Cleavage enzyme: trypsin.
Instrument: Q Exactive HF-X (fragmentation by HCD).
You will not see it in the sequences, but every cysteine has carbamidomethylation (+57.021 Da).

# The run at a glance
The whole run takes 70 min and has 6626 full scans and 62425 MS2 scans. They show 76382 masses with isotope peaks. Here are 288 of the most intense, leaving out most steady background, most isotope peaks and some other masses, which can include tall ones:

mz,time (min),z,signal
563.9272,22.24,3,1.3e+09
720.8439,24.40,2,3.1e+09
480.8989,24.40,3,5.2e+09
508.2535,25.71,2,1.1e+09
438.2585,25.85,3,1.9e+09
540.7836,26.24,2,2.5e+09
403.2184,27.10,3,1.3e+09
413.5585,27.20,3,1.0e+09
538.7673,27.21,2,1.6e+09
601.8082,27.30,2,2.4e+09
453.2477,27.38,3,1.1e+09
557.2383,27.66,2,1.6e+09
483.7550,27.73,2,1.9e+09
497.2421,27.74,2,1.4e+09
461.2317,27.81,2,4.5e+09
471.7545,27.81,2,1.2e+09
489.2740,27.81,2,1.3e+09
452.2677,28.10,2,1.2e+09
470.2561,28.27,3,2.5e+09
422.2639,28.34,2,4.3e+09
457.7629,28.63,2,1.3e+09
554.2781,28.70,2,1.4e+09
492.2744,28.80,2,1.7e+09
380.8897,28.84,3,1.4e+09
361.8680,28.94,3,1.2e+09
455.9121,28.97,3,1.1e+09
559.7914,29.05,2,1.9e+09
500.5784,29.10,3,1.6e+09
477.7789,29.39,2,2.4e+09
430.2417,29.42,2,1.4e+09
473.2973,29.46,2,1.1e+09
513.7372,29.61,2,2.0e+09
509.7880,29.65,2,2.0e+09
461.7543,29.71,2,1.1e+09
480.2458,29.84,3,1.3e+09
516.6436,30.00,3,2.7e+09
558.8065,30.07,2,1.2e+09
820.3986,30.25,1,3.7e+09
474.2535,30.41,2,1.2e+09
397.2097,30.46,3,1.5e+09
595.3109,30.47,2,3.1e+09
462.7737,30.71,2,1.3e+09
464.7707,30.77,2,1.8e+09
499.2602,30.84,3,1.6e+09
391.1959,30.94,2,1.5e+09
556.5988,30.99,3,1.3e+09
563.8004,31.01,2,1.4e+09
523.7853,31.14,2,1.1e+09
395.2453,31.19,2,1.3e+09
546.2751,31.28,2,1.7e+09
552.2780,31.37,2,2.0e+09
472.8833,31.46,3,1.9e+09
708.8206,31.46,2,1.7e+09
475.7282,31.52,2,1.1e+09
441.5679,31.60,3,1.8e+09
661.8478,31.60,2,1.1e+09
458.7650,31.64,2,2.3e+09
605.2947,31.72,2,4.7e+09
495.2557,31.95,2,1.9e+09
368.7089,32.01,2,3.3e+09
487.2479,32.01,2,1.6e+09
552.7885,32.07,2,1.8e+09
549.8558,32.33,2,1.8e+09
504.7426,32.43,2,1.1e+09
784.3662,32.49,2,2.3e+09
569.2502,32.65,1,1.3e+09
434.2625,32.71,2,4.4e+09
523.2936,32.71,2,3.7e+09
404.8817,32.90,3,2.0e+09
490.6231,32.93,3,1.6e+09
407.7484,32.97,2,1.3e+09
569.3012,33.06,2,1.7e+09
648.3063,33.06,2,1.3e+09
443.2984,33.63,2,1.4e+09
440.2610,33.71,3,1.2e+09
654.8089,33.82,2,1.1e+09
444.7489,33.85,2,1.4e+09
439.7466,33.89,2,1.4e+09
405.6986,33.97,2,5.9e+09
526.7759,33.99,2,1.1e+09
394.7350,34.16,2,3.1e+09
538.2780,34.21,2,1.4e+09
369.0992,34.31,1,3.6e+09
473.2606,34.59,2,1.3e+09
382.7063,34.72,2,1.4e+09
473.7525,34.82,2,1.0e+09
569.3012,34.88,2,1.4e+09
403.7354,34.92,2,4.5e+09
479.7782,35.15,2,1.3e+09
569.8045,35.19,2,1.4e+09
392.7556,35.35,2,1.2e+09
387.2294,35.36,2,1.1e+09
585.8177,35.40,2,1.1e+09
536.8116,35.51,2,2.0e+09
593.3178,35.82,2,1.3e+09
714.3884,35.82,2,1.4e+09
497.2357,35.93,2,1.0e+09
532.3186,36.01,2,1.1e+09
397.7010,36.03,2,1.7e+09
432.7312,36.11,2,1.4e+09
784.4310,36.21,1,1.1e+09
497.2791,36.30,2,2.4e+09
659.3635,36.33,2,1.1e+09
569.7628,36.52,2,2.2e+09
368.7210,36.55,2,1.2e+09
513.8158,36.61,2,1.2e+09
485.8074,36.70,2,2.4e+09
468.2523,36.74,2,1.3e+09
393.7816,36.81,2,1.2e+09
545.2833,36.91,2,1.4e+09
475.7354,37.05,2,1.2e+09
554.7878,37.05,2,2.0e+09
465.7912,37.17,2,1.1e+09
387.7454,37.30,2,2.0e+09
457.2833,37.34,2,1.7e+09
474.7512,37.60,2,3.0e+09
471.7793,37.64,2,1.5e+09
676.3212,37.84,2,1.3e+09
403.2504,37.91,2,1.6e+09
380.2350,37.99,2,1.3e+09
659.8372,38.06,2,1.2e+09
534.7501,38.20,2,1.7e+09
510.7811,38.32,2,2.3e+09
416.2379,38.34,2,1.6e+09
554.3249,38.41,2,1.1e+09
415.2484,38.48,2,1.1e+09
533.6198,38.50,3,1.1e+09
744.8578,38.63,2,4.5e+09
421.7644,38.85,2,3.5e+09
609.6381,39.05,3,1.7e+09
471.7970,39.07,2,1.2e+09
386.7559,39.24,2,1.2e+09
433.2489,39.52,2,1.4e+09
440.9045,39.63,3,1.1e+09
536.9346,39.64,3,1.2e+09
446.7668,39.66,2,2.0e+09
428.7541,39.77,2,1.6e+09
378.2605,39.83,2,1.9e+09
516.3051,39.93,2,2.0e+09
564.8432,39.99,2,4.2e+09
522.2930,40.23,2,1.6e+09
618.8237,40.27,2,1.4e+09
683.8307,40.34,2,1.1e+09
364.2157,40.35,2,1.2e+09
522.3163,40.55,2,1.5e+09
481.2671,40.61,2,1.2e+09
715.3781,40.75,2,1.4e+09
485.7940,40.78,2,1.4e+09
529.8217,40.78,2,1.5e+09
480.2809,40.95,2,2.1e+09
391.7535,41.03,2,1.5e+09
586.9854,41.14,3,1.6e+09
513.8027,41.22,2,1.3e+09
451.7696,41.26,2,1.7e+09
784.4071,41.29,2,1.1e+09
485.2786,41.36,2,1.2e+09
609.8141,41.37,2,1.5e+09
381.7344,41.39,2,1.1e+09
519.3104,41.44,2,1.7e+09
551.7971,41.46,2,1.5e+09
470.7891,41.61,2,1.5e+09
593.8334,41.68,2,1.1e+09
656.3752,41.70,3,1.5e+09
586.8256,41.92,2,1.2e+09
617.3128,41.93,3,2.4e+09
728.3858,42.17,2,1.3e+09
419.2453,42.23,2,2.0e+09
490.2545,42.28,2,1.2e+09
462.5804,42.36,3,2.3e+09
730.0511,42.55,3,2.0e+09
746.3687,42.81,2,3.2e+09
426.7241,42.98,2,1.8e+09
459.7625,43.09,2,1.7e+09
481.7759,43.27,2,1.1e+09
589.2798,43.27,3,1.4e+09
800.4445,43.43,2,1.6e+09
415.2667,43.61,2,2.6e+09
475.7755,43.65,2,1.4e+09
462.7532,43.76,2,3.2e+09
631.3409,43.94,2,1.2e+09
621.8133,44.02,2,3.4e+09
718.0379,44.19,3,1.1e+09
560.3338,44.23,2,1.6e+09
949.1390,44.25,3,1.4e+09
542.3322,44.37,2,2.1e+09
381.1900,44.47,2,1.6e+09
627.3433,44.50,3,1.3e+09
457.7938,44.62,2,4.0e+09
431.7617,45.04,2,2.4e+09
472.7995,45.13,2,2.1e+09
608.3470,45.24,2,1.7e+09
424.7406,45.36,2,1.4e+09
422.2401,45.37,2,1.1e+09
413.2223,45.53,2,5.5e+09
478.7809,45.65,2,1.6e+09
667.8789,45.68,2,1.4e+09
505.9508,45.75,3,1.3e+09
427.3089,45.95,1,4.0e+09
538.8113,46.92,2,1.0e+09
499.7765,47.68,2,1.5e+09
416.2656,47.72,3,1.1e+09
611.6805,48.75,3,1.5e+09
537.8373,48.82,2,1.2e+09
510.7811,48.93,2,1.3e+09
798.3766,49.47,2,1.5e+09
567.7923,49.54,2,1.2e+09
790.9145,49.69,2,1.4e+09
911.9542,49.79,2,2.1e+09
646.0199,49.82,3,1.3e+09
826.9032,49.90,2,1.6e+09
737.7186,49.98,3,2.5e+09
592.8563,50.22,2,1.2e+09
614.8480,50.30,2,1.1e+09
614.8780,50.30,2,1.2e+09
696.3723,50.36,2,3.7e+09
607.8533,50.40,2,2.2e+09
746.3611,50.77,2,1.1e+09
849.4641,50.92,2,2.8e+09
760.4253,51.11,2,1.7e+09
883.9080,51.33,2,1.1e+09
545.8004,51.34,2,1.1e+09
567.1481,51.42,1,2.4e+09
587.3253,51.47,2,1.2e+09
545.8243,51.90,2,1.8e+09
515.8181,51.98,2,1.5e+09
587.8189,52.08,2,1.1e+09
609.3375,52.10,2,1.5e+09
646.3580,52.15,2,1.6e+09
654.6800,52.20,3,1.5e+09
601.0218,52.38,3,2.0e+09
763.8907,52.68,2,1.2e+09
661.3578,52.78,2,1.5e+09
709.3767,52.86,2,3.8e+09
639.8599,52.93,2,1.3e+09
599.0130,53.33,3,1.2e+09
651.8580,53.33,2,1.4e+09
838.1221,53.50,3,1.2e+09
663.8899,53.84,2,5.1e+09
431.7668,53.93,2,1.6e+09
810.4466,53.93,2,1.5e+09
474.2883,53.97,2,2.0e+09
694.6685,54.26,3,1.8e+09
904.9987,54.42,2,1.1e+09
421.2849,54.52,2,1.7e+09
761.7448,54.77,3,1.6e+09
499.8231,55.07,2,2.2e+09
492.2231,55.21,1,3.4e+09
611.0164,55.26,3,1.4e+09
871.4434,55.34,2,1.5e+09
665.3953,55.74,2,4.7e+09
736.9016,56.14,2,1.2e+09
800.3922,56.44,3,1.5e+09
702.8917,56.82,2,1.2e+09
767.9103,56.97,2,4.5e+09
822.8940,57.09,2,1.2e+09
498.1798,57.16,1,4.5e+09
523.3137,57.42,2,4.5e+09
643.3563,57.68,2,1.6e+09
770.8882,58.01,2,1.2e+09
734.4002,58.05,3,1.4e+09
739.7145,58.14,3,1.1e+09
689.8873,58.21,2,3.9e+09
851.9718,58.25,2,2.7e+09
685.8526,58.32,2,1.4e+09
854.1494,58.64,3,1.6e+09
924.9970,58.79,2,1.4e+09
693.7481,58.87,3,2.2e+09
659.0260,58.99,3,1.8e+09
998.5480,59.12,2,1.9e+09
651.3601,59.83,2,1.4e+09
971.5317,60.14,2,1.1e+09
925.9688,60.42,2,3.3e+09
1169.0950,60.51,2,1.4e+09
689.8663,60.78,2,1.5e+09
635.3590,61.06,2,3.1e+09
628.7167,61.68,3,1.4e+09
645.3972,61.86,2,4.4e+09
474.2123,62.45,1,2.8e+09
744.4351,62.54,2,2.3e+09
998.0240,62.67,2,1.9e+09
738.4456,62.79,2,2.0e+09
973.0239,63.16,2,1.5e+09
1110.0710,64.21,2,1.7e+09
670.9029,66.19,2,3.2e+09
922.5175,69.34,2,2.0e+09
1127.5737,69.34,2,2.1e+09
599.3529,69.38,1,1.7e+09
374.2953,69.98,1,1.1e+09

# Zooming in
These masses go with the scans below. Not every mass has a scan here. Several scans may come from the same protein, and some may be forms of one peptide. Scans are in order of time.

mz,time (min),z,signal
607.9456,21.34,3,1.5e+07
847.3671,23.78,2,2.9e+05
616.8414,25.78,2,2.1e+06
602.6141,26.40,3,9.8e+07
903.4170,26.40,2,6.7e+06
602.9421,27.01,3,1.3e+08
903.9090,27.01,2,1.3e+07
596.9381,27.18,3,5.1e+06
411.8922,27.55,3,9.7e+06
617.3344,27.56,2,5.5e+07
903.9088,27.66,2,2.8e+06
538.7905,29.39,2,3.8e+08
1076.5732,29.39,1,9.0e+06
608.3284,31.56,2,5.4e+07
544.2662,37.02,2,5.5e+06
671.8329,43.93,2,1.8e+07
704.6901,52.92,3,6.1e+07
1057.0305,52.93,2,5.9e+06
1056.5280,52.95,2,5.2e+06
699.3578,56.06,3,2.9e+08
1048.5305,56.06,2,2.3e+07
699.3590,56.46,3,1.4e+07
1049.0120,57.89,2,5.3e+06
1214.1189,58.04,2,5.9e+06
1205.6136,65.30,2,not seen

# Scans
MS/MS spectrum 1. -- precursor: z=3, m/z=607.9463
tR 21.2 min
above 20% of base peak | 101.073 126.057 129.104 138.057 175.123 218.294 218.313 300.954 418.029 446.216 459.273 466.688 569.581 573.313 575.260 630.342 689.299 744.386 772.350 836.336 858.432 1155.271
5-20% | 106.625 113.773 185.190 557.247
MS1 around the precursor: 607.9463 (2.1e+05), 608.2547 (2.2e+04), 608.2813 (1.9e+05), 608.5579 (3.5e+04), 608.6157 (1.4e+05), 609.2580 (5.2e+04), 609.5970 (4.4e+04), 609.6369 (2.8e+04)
Labelled peaks:
175.123  y1 +R
459.273  y4 +GQV
573.313  y5 +N
630.342  y6 +G
744.386  y7 +N
858.432  y8 +N
446.216  b4
689.299  b6 +QD
836.336  b7 +M[+15.9949]
557.247  b5-NH3
101.073  imm Q
Assignment: KGEMQDM[+15.9949]QNNGNGQVR
Reliability: 90%
From: Large ribosomal subunit assembly factor BipA (typA, A0AAW9JUU0)

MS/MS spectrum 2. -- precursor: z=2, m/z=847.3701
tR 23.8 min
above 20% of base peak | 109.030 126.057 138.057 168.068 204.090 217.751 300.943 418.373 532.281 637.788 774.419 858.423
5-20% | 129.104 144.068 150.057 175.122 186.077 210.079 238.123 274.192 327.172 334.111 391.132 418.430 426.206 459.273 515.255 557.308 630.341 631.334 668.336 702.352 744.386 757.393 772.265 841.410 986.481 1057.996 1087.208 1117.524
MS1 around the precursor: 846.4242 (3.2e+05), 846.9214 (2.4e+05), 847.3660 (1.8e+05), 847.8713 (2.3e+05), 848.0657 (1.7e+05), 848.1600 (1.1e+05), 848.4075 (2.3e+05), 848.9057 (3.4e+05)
Against scan 1, this peptide measures about 128.09 Da lighter. Shared peaks include that scan's y1, y4, y6, y7 and y8.
Labelled peaks:
175.122  y1 +R
274.192  y2 +V
459.273  y4 +GQ
630.341  y6 +GN
744.386  y7 +N
858.423  y8 +N
986.481  y9 +Q
1117.524  y10 +M
334.111  b3 +GEM[+15.9949]
841.410  y8-NH3
Assignment: GEM[+15.9949]QDMQNNGNGQVR
Reliability: 99%
From: Large ribosomal subunit assembly factor BipA (typA, A0AAW9JUU0)

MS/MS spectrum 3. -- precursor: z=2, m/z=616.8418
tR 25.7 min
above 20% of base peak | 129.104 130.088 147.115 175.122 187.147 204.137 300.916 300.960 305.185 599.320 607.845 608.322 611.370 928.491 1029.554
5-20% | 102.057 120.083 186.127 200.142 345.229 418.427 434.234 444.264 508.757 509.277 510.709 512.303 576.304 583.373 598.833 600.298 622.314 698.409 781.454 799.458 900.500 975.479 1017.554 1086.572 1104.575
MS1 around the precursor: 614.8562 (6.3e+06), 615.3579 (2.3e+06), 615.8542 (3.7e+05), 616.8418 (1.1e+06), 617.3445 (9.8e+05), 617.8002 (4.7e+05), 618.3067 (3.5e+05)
Labelled peaks:
147.115  y1 +K
204.137  y2 +G
305.185  y3 +T
434.234  y4 +E
622.314  y6 +ST
512.303  b5
611.370  b6 +V
698.409  b7 +S
799.458  b8 +T
928.491  b9 +E
1029.554  b10 +T
1086.572  b11 +G
129.104  y1-H2O
130.088  y1-NH3
186.127  y2-H2O
781.454  b8-H2O
583.373  a6
900.500  a9
607.845  parent-H2O++
608.322  parent-NH3++
102.057  imm E
Assignment: RNGALVSTETGK
Reliability: 99%
From: Large ribosomal subunit assembly factor BipA (typA, A0AAW9JUU0)

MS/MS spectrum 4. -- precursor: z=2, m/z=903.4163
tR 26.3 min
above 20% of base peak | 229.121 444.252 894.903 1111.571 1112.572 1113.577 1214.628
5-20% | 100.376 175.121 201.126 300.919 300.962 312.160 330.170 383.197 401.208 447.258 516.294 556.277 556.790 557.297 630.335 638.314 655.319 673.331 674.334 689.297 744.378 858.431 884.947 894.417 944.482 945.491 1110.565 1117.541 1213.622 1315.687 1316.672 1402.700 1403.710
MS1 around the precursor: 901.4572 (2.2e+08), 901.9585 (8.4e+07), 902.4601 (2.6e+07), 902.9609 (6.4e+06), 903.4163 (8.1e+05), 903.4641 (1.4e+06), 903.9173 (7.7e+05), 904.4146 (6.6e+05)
Against scan 1, the neutral mass is about 16.00 Da lighter. The peaks in common include scan 1's b6, y1, y6, y7 and y8.
Labelled peaks:
175.121  y1 +R
630.335  y6
744.378  y7 +N
858.431  y8 +N
1117.541  y10 +MQ
689.297  b6
894.417  parent-H2O++
894.903  parent-NH3++
Assignment: KGEMQDMQNNGNGQVR
Reliability: 90%
From: Large ribosomal subunit assembly factor BipA (typA, A0AAW9JUU0)

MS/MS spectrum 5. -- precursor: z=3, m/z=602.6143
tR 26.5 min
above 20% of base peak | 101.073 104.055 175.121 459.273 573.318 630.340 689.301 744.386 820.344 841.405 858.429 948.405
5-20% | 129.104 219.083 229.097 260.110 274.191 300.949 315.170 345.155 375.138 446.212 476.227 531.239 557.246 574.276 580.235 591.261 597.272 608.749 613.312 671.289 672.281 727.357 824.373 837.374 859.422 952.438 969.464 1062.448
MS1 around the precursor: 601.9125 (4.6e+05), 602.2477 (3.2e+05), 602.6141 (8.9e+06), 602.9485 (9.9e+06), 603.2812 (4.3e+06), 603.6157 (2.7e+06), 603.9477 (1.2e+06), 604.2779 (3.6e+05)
Same neutral mass as scan 4, in a different charge state and at about the same time. The peaks in common include that scan's b6, y1, y6, y7 and y8.
Labelled peaks:
175.121  y1 +R
274.191  y2 +V
459.273  y4 +GQ
573.318  y5 +N
630.340  y6 +G
744.386  y7 +N
858.429  y8 +N
315.170  b3 +KGE
446.212  b4 +M
574.276  b5 +Q
689.301  b6 +D
345.155  b6++
820.344  b7 +M
948.405  b8 +Q
1062.448  b9 +N
613.312  y6-NH3
727.357  y7-NH3
841.405  y8-NH3
969.464  y9-NH3
557.246  b5-NH3
671.289  b6-H2O
672.281  b6-NH3
580.235  b10-NH3++
608.749  b11-NH3++
229.097  internal NN
260.110  internal MQ
375.138  internal MQD
101.073  imm Q
104.055  imm M
Assignment: KGEMQDMQNNGNGQVR
Reliability: 99%
From: Large ribosomal subunit assembly factor BipA (typA, A0AAW9JUU0)

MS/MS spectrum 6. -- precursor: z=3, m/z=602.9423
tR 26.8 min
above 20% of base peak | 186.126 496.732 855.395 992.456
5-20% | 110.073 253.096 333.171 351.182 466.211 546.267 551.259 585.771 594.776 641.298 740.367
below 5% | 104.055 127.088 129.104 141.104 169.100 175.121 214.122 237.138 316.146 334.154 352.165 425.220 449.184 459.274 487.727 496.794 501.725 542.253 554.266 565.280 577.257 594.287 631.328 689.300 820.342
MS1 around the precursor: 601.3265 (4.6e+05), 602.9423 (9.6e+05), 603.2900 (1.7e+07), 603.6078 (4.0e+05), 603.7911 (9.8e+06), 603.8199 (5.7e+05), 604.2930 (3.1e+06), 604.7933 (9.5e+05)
Relative to scan 5, this peptide measures about 0.98 Da heavier. Recurring here: that scan's b6, b7, y1 and y4. Moved by the same mass: scan 5's y6 to 631.328.
Labelled peaks:
175.121  y1 +R
459.274  y4 +GQV
631.328  y6 +GN[+0.9840]
186.126  b2 +KG
689.300  b6
820.342  b7 +M
169.100  b2-NH3
104.055  imm M
Assignment: KGEMQDMQNNGN[+0.9840]GQVR
Reliability: 75%
Also possible: KGEMQDMQNN[+0.9840]GNGQVR (prob. 5%)
Too few site-determining ions to place the modification firmly.
From: Large ribosomal subunit assembly factor BipA (typA, A0AAW9JUU0), if the peptide is right

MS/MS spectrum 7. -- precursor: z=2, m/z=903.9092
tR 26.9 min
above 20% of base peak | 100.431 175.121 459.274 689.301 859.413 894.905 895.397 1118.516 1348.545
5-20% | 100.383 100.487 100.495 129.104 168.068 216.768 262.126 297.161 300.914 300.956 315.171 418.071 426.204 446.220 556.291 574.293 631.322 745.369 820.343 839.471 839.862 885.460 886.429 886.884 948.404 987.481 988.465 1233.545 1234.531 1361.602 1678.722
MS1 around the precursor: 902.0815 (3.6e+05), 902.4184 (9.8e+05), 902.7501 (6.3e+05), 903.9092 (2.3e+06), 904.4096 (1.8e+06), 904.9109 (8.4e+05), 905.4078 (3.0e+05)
Against scan 5, this peptide measures about 0.98 Da heavier. The peaks in common include scan 5's b3, b6, b7, b8, y1 and y4. Moved by the same mass: that scan's y6 to 631.322, y7 to 745.369, y8 to 859.413.
Labelled peaks:
175.121  y1 +R
459.274  y4 +GQV
631.322  y6 +GN[+0.9840]
745.369  y7 +N
859.413  y8 +N
987.481  y9 +Q
1118.516  y10 +M
1233.545  y11 +D
1361.602  y12 +Q
1678.722  y15 +GEM
839.862  y15++
315.171  b3 +KGE
689.301  b6 +MQD
820.343  b7 +M
948.404  b8 +Q
1348.545  b12
297.161  b3-H2O
894.905  parent-H2O++
895.397  parent-NH3++
Assignment: KGEMQDMQNNGN[+0.9840]GQVR
Reliability: 99%
From: Large ribosomal subunit assembly factor BipA (typA, A0AAW9JUU0)

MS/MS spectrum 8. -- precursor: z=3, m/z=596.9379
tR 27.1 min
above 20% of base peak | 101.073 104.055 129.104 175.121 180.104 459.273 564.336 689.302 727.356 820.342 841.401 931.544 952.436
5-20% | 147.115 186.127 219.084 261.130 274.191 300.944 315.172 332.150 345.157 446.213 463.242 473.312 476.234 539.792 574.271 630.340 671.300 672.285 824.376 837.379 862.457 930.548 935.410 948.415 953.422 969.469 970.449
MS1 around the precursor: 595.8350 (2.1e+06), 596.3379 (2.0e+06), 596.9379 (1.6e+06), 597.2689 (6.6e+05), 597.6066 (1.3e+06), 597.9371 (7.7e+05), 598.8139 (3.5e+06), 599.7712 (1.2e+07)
Compared with scan 4, this peptide measures about 17.03 Da lighter. Shared peaks include scan 4's b6, y1 and y6. Shifted by that mass: scan 4's y7 to 727.356, y8 to 841.401.
Labelled peaks:
175.121  y1 +R
274.191  y2 +V
459.273  y4 +GQ
630.340  y6 +GN
727.356  y7 +N[-17.0265]
841.401  y8 +N
969.469  y9 +Q
186.127  b2 +KG
315.172  b3 +E
446.213  b4 +M
574.271  b5 +Q
689.302  b6 +D
345.157  b6++
820.342  b7 +M
948.415  b8 +Q
824.376  y8-NH3
952.436  y9-NH3
101.073  imm Q
104.055  imm M
Assignment: KGEMQDMQNN[-17.0265]GNGQVR
Reliability: 65%
Also possible: KGEMQDMQN[-17.0265]NGNGQVR (prob. 5%)
Too few site-determining ions to place the modification firmly.
From: Large ribosomal subunit assembly factor BipA (typA, A0AAW9JUU0), if the peptide is right

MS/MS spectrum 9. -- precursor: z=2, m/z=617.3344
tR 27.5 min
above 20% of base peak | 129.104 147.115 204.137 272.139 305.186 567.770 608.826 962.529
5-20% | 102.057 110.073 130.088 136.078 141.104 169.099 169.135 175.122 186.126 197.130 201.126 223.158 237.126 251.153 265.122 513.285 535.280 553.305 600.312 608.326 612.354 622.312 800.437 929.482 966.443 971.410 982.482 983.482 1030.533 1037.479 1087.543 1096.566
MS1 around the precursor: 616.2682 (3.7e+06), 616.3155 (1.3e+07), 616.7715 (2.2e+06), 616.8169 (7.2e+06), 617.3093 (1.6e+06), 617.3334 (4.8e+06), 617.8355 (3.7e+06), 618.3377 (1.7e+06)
Relative to scan 3, this peptide measures about 0.99 Da heavier. Recurring here: that scan's y1, y2, y3 and y6. Moved by the same mass: that scan's b5 to 513.285, b6 to 612.354, b8 to 800.437, b9 to 929.482, b10 to 1030.533.
Labelled peaks:
147.115  y1 +K
204.137  y2 +G
305.186  y3 +T
535.280  y5 +TE
622.312  y6 +S
962.529  y10
272.139  b2 +RN[+0.9840]
513.285  b5 +GAL
612.354  b6 +V
800.437  b8 +ST
929.482  b9 +E
1030.533  b10 +T
1087.543  b11 +G
129.104  y1-H2O
130.088  y1-NH3
186.126  y2-H2O
608.326  parent-H2O++
608.826  parent-NH3++
102.057  imm E
Assignment: RN[+0.9840]GALVSTETGK
Reliability: 99%
From: Large ribosomal subunit assembly factor BipA (typA, A0AAW9JUU0)

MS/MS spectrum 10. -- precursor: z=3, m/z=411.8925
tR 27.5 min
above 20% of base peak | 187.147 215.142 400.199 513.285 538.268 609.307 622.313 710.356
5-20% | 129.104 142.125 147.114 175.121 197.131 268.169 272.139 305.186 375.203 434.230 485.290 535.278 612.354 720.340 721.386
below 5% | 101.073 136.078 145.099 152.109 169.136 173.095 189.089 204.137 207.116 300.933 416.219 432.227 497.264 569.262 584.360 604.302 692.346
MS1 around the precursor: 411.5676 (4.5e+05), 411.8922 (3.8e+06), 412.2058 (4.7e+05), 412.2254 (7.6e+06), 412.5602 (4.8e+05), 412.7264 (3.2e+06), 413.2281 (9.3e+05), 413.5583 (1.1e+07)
The same neutral mass as scan 9, at another charge and at about the same time. Recurring here: that scan's b2, b5, b6, y1, y2, y3, y5 and y6.
Labelled peaks:
147.114  y1 +K
204.137  y2 +G
305.186  y3 +T
434.230  y4 +E
535.278  y5 +T
622.313  y6 +S
721.386  y7 +V
272.139  b2 +RN[+0.9840]
400.199  b4 +GA
513.285  b5 +L
612.354  b6 +V
129.104  y1-H2O
416.219  y4-H2O
604.302  y6-H2O
485.290  a5
584.360  a6
Assignment: RN[+0.9840]GALVSTETGK
Reliability: 90%
From: Large ribosomal subunit assembly factor BipA (typA, A0AAW9JUU0)

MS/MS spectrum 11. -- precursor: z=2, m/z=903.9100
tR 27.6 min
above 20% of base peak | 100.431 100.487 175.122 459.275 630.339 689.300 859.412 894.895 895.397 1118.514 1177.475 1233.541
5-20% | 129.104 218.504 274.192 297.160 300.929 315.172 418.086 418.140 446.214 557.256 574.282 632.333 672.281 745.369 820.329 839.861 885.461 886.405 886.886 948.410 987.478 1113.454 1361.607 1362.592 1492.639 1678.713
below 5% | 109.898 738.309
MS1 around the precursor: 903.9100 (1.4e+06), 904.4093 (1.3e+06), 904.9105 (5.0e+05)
Same precursor as scan 7. A modification may sit on another residue here, which would move the fragments between the two sites. The peaks in common include that scan's y7, y8, y9, y10, y11, y12, y15 and y15++.
Labelled peaks:
175.122  y1 +R
274.192  y2 +V
459.275  y4 +GQ
630.339  y6 +GN
745.369  y7 +N[+0.9840]
859.412  y8 +N
987.478  y9 +Q
1118.514  y10 +M
1233.541  y11 +D
1361.607  y12 +Q
1492.639  y13 +M
1678.713  y15 +GE
839.861  y15++
315.172  b3 +KGE
446.214  b4 +M
574.282  b5 +Q
689.300  b6 +D
820.329  b7 +M
948.410  b8 +Q
1177.475  b10 +NN[+0.9840]
738.309  y13-NH3++
297.160  b3-H2O
557.256  b5-NH3
672.281  b6-NH3
894.895  parent-H2O++
895.397  parent-NH3++
Assignment: KGEMQDMQNN[+0.9840]GNGQVR
Reliability: 99%
From: Large ribosomal subunit assembly factor BipA (typA, A0AAW9JUU0)

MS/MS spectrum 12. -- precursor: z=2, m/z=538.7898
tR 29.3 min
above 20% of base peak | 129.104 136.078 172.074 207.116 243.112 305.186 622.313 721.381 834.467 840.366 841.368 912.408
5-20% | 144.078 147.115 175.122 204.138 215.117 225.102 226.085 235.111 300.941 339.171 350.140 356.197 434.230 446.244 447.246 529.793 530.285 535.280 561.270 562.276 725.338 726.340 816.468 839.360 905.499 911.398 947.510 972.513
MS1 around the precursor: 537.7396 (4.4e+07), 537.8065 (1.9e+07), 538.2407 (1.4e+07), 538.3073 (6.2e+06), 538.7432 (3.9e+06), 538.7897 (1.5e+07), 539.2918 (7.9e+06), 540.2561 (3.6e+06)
Against scan 3, this peptide measures about 156.10 Da lighter. Shared peaks include that scan's y1, y2, y3, y4 and y6. Moved by the same mass: that scan's b5 to 356.197 (b4 here).
Labelled peaks:
147.115  y1 +K
204.138  y2 +G
305.186  y3 +T
434.230  y4 +E
535.280  y5 +T
622.313  y6 +S
721.381  y7 +V
834.467  y8 +L
905.499  y9 +A
172.074  b2 +NG
243.112  b3 +A
356.197  b4 +L
129.104  y1-H2O
225.102  b3-H2O
226.085  b3-NH3
339.171  b4-NH3
144.078  a2
215.117  a3
Assignment: NGALVSTETGK
Reliability: 99%
From: Large ribosomal subunit assembly factor BipA (typA, A0AAW9JUU0)

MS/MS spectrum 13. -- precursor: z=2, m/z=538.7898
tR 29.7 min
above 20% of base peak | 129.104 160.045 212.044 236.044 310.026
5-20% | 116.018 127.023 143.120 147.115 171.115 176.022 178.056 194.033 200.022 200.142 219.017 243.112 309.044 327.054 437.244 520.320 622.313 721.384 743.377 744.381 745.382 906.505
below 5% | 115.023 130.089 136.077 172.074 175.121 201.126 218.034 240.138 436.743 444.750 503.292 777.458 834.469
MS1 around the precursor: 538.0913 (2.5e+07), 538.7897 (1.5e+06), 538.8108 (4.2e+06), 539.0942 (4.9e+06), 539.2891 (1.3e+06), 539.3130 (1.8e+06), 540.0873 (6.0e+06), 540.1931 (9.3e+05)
The same precursor as scan 12 and at about the same time. The peaks in common include scan 12's b2, b3, y1, y6, y7 and y8.
Labelled peaks:
147.115  y1 +K
622.313  y6
721.384  y7 +V
834.469  y8 +L
172.074  b2 +NG
243.112  b3 +A
129.104  y1-H2O
130.089  y1-NH3
Assignment: NGALVSTETGK
Reliability: 90%
From: Large ribosomal subunit assembly factor BipA (typA, A0AAW9JUU0)

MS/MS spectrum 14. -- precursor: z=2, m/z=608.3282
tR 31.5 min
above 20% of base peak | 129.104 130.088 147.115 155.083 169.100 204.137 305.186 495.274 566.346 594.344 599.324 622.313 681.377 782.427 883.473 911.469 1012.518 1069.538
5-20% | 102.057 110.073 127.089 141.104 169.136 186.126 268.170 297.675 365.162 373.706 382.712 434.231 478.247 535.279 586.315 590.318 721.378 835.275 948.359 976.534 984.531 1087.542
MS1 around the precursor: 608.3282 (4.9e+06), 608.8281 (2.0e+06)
Relative to scan 3, this peptide measures about 17.03 Da lighter. The peaks in common include that scan's y1, y2, y3, y4 and y6. Moved by the same mass: that scan's b5 to 495.274, b6 to 594.344, b7 to 681.377, b8 to 782.427, b9 to 911.469.
Labelled peaks:
147.115  y1 +K
204.137  y2 +G
305.186  y3 +T
434.231  y4 +E
535.279  y5 +T
622.313  y6 +S
721.378  y7 +V
495.274  b5
594.344  b6 +V
297.675  b6++
681.377  b7 +S
782.427  b8 +T
911.469  b9 +E
1012.518  b10 +T
1069.538  b11 +G
129.104  y1-H2O
130.088  y1-NH3
186.126  y2-H2O
365.162  b4-NH3
478.247  b5-NH3
382.712  b8-H2O++
566.346  a6
883.473  a9
984.531  a10
599.324  parent-H2O++
102.057  imm E
Assignment: RN[-17.0265]GALVSTETGK
Reliability: 70%
From: Large ribosomal subunit assembly factor BipA (typA, A0AAW9JUU0), if the peptide is right

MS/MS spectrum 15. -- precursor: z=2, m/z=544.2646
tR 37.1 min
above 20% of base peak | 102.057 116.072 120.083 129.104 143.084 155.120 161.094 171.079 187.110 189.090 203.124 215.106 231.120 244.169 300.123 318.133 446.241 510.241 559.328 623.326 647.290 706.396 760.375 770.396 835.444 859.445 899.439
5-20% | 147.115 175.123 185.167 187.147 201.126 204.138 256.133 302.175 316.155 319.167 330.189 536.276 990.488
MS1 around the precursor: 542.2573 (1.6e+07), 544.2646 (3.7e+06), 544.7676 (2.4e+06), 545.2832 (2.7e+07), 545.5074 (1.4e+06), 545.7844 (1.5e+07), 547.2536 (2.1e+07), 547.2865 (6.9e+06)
Labelled peaks:
175.123  y1 +R
510.241  y4 +SM[+15.9949]T
623.326  y5 +L
770.396  y6 +F
899.439  y7 +E
189.090  b2 +ST
318.133  b3 +E
446.241  y4-CH4SO
559.328  y5-CH4SO
706.396  y6-CH4SO
835.444  y7-CH4SO
171.079  b2-H2O
300.123  b3-H2O
161.094  a2
102.057  imm E
120.083  imm F
Assignment: STEFLSM[+15.9949]TR
Reliability: 99%
From: Large ribosomal subunit assembly factor BipA (typA, A0AAW9JUU0)

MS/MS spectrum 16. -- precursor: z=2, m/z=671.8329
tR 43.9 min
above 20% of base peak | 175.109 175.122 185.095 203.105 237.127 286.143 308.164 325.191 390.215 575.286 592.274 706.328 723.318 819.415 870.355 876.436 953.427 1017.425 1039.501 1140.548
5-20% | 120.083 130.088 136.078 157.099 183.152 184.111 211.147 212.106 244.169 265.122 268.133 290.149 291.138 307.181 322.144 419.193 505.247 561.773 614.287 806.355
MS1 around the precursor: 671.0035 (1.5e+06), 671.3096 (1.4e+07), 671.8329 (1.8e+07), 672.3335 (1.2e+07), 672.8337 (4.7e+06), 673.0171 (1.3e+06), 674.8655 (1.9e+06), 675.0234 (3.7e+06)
Labelled peaks:
175.122  y1 +R
290.149  y2 +D
419.193  y3 +E
575.286  y5 +GV
706.328  y6 +M
819.415  y7 +I
876.436  y8 +G
1039.501  y9 +Y
1140.548  y10 +T
203.105  b2 +TT
561.773  y10-H2O++
185.095  b2-H2O
286.143  b3-H2O
175.109  a2
157.099  internal GV
237.127  internal TY-CO
265.122  internal TY
322.144  internal TYG
136.078  imm Y
Assignment: TTTYGIMGVEDR
Reliability: 90%
From: Large ribosomal subunit assembly factor BipA (typA, A0AAW9JUU0)

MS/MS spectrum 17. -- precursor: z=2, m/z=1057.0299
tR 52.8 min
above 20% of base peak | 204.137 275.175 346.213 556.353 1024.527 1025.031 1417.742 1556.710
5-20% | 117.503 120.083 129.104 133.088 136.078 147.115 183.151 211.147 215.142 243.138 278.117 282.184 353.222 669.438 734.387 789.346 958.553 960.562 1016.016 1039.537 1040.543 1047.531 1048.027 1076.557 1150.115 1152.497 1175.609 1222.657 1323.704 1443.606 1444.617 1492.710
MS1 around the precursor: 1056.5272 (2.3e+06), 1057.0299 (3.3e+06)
Labelled peaks:
147.115  y1 +K
204.137  y2 +G
275.175  y3 +A
346.213  y4 +A
556.353  y6 +PL
669.438  y7 +L
960.562  y9 +QY
1222.657  y11 +FD
1323.704  y12 +T
278.117  b3 +GYG
789.346  b7
1152.497  b10 +TFD
1443.606  b12 +QY
1556.710  b13 +L
129.104  y1-H2O
1492.710  b13-CH4SO
1024.527  parent-CH4SO++
1047.531  parent-H2O++
183.151  internal LP-CO
211.147  internal LP
282.184  internal PLA
353.222  internal PLAA
120.083  imm F
136.078  imm Y
1025.031  parent-CH4SO++ isotope
1048.027  parent-H2O++ isotope
1444.617  b12 isotope
Assignment: GYGIM[+15.9949]NHTFDQYLPLAAGK isolated at M+1
Reliability: 99%
From: Large ribosomal subunit assembly factor BipA (typA, A0AAW9JUU0)

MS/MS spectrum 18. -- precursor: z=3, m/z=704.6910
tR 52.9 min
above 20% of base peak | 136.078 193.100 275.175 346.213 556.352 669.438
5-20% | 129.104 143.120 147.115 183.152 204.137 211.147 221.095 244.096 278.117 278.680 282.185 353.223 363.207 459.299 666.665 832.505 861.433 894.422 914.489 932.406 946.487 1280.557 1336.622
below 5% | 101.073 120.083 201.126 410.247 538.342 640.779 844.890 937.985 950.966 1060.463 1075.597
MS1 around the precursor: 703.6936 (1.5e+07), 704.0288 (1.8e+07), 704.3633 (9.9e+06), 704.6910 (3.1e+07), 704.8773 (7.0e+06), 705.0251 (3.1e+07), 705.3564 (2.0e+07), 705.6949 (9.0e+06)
Labelled peaks:
147.115  y1 +K
204.137  y2 +G
275.175  y3 +A
346.213  y4 +A
459.299  y5 +L
556.352  y6 +P
278.680  y6++
669.438  y7 +L
832.505  y8 +Y
1075.597  y10 +DQ
861.433  y15++
946.487  y17++ +GI
221.095  b2 +GY
278.117  b3 +G
1280.557  b11
640.779  b11++
129.104  y1-H2O
914.489  y17-CH4SO++
193.100  a2
183.152  internal LP-CO
211.147  internal LP
244.096  internal DQ
282.185  internal PLA
353.223  internal PLAA
410.247  internal PLAAG
101.073  imm Q
120.083  imm F
136.078  imm Y
Assignment: GYGIM[+15.9949]NHTFDQYLPLAAGK
Reliability: 99%
From: Large ribosomal subunit assembly factor BipA (typA, A0AAW9JUU0)

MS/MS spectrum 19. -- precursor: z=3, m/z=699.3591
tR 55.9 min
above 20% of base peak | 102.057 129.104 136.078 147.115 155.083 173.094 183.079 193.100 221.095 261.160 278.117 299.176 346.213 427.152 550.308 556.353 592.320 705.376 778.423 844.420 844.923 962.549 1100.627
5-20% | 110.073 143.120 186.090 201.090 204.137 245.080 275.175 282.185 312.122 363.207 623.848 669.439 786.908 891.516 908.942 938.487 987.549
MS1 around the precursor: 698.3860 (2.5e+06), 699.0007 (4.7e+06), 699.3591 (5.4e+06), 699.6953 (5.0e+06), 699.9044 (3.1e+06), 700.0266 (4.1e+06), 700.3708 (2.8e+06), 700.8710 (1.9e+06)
Against scan 18, the neutral mass is about 16.00 Da lighter. Recurring here: that scan's b2, b3, y1, y2, y3, y4, y6 and y7. Moved by the same mass, divided by the ion's charge: scan 18's y17++ to 938.487.
Labelled peaks:
147.115  y1 +K
204.137  y2 +G
275.175  y3 +A
346.213  y4 +A
556.353  y6 +PL
669.439  y7 +L
938.487  y17++
221.095  b2 +GY
278.117  b3 +G
129.104  y1-H2O
844.420  y15-H2O++
844.923  y15-NH3++
193.100  a2
282.185  internal PLA
110.073  imm H
136.078  imm Y
Assignment: GYGIMNHTFDQYLPLAAGK
Reliability: 90%
From: Large ribosomal subunit assembly factor BipA (typA, A0AAW9JUU0)

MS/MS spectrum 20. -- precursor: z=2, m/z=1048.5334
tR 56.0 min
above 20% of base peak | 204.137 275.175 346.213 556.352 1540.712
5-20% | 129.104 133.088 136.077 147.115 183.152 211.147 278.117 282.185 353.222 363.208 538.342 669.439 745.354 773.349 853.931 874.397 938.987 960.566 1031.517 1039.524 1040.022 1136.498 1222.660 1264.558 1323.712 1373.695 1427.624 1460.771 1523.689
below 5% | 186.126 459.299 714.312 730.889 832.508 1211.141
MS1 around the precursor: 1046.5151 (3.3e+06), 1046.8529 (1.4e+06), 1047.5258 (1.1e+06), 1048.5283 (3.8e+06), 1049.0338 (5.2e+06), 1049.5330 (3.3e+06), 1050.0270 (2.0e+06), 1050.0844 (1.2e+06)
The same neutral mass as scan 19, at another charge and at about the same time. Recurring here: that scan's b3, y1, y2, y3, y4, y6 and y7.
Labelled peaks:
147.115  y1 +K
204.137  y2 +G
275.175  y3 +A
346.213  y4 +A
459.299  y5 +L
556.352  y6 +P
669.439  y7 +L
832.508  y8 +Y
960.566  y9 +Q
1222.660  y11 +FD
1323.712  y12 +T
1460.771  y13 +H
730.889  y13++
278.117  b3 +GYG
773.349  b7
874.397  b8 +T
1136.498  b10 +FD
1264.558  b11 +Q
1427.624  b12 +Y
714.312  b12++
1540.712  b13 +L
129.104  y1-H2O
186.126  y2-H2O
1523.689  b13-NH3
745.354  a7
1039.524  parent-H2O++
1040.022  parent-NH3++
183.152  internal LP-CO
211.147  internal LP
282.185  internal PLA
353.222  internal PLAA
136.077  imm Y
Assignment: GYGIMNHTFDQYLPLAAGK
Reliability: 99%
From: Large ribosomal subunit assembly factor BipA (typA, A0AAW9JUU0)

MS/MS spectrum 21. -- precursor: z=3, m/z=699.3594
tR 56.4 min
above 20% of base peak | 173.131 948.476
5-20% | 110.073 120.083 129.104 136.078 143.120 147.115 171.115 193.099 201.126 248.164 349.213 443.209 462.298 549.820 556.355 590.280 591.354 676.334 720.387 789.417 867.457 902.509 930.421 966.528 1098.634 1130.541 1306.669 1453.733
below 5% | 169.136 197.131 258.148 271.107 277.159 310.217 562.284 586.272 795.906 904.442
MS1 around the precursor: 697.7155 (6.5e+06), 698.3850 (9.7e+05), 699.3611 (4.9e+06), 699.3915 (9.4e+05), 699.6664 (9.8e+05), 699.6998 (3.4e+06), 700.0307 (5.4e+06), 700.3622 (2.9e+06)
Labelled peaks:
147.115  y1 +K
556.355  y6
258.148  y3-NH3
1306.669  y12-NH3
193.099  a2
110.073  imm H
120.083  imm F
136.078  imm Y
Assignment: GYGIMNHTFDQYLPLAAGK
Reliability: 60%
From: Large ribosomal subunit assembly factor BipA (typA, A0AAW9JUU0), if the peptide is right

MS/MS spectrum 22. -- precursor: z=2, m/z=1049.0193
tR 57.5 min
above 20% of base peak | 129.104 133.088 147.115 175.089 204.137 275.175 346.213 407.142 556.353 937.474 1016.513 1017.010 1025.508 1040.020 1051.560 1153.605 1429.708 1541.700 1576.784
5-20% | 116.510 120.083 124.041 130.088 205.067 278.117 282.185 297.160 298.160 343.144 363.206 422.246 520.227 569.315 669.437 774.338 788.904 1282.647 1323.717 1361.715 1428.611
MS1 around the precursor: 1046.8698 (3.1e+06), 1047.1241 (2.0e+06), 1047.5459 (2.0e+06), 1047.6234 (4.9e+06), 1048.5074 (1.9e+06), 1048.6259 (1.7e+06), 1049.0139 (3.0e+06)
Compared with scan 19, this peptide measures about 0.97 Da heavier. The peaks in common include that scan's b3, y1, y2, y3, y4, y6 and y7.
Labelled peaks:
147.115  y1 +K
204.137  y2 +G
275.175  y3 +A
346.213  y4 +A
556.353  y6 +PL
669.437  y7 +L
1323.717  y12
278.117  b3 +GYG
774.338  b7
1428.611  b12
1541.700  b13 +L
129.104  y1-H2O
130.088  y1-NH3
1040.020  parent-H2O++
282.185  internal PLA
120.083  imm F
Assignment: GYGIMN[+0.9840]HTFDQYLPLAAGK
Reliability: 85%
From: Large ribosomal subunit assembly factor BipA (typA, A0AAW9JUU0)

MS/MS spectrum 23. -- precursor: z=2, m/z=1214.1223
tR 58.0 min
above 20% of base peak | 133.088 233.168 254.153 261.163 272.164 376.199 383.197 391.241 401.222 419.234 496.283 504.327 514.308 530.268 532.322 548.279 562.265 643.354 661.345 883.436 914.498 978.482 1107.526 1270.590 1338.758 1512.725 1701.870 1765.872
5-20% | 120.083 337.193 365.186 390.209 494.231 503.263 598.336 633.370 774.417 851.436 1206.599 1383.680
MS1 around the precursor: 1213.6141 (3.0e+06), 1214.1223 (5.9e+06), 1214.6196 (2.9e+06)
Labelled peaks:
376.199  y3 +NSR
562.265  y5 +GE
774.417  y7 +IV
978.482  y9 +GM[+15.9949]
1107.526  y10 +E
1270.590  y11 +Y
1383.680  y12 +I
1512.725  y13 +E
883.436  y16++ +PGV
272.164  b3 +GTI
419.234  b4 +F
532.322  b5 +I
1206.599  y11-CH4SO
1701.870  y16-CH4SO
851.436  y16-CH4SO++
254.153  b3-H2O
401.222  b4-H2O
514.308  b5-H2O
643.354  b6-H2O
391.241  a4
504.327  a5
233.168  internal IF-CO
261.163  internal IF
383.197  internal EPGV
390.209  internal FIE
496.283  internal PGVEI
120.083  imm F
Assignment: GTIFIEPGVEIYEGM[+15.9949]IVGENSR isolated at M+1
Reliability: 99%
From: Large ribosomal subunit assembly factor BipA (typA, A0AAW9JUU0)

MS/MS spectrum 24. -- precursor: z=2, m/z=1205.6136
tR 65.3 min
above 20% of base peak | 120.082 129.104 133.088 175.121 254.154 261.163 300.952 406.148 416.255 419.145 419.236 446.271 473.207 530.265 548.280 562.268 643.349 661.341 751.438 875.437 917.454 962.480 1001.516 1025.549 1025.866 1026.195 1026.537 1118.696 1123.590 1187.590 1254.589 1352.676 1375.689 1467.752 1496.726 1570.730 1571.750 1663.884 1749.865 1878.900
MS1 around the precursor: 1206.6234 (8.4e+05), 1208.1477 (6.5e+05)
Labelled peaks:
175.121  y1 +R
562.268  y5
661.341  y6 +V
962.480  y9 +GMI
1254.589  y11 +YE
1496.726  y13 +EI
875.437  y16++ +PGV
1878.900  y17 +E
419.236  b4
1749.865  b16
254.154  b3-H2O
643.349  b6-H2O
1025.549  b10-H2O
120.082  imm F
Assignment: GTIFIEPGVEIYEGMIVGENSR
Reliability: 90%
From: Large ribosomal subunit assembly factor BipA (typA, A0AAW9JUU0)

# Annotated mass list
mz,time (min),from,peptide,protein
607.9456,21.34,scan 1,KGEMQDM[+15.9949]QNNGNGQVR,typA
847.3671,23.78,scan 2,GEM[+15.9949]QDMQNNGNGQVR,typA
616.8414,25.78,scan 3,RNGALVSTETGK,typA
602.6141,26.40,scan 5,KGEMQDMQNNGNGQVR,typA
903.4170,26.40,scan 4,KGEMQDMQNNGNGQVR,typA
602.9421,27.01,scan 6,KGEMQDMQNNGN[+0.9840]GQVR (uncertain),"typA, if the peptide is right"
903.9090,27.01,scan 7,KGEMQDMQNNGN[+0.9840]GQVR,typA
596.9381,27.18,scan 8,KGEMQDMQNN[-17.0265]GNGQVR (uncertain),"typA, if the peptide is right"
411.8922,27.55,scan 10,RN[+0.9840]GALVSTETGK,typA
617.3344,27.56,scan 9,RN[+0.9840]GALVSTETGK,typA
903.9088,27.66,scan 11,KGEMQDMQNN[+0.9840]GNGQVR,typA
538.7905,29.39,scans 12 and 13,NGALVSTETGK,typA
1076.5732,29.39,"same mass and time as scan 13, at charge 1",NGALVSTETGK,typA
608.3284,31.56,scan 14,RN[-17.0265]GALVSTETGK (uncertain),"typA, if the peptide is right"
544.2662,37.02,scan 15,STEFLSM[+15.9949]TR,typA
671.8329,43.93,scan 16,TTTYGIMGVEDR,typA
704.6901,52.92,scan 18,GYGIM[+15.9949]NHTFDQYLPLAAGK,typA
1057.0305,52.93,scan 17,GYGIM[+15.9949]NHTFDQYLPLAAGK isolated at M+1,typA
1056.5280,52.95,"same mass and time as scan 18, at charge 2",GYGIM[+15.9949]NHTFDQYLPLAAGK,typA
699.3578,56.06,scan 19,GYGIMNHTFDQYLPLAAGK,typA
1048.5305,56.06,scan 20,GYGIMNHTFDQYLPLAAGK,typA
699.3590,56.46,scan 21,GYGIMNHTFDQYLPLAAGK (uncertain),"typA, if the peptide is right"
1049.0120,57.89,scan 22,GYGIMN[+0.9840]HTFDQYLPLAAGK,typA
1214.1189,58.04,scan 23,GTIFIEPGVEIYEGM[+15.9949]IVGENSR isolated at M+1,typA
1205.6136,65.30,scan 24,GTIFIEPGVEIYEGMIVGENSR,typA

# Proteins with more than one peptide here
- Scans 1, 2, 3, 4, 5, 7, 9, 10, 11, 12, 13, 15, 16, 17, 18, 19, 20, 22, 23 and 24: 8 peptides of Large ribosomal subunit assembly factor BipA (typA, A0AAW9JUU0). These scans cover residues 427-442, 456-483 and 488-533 of its 613 residues. Scans 6, 8, 14 and 21 may belong here too.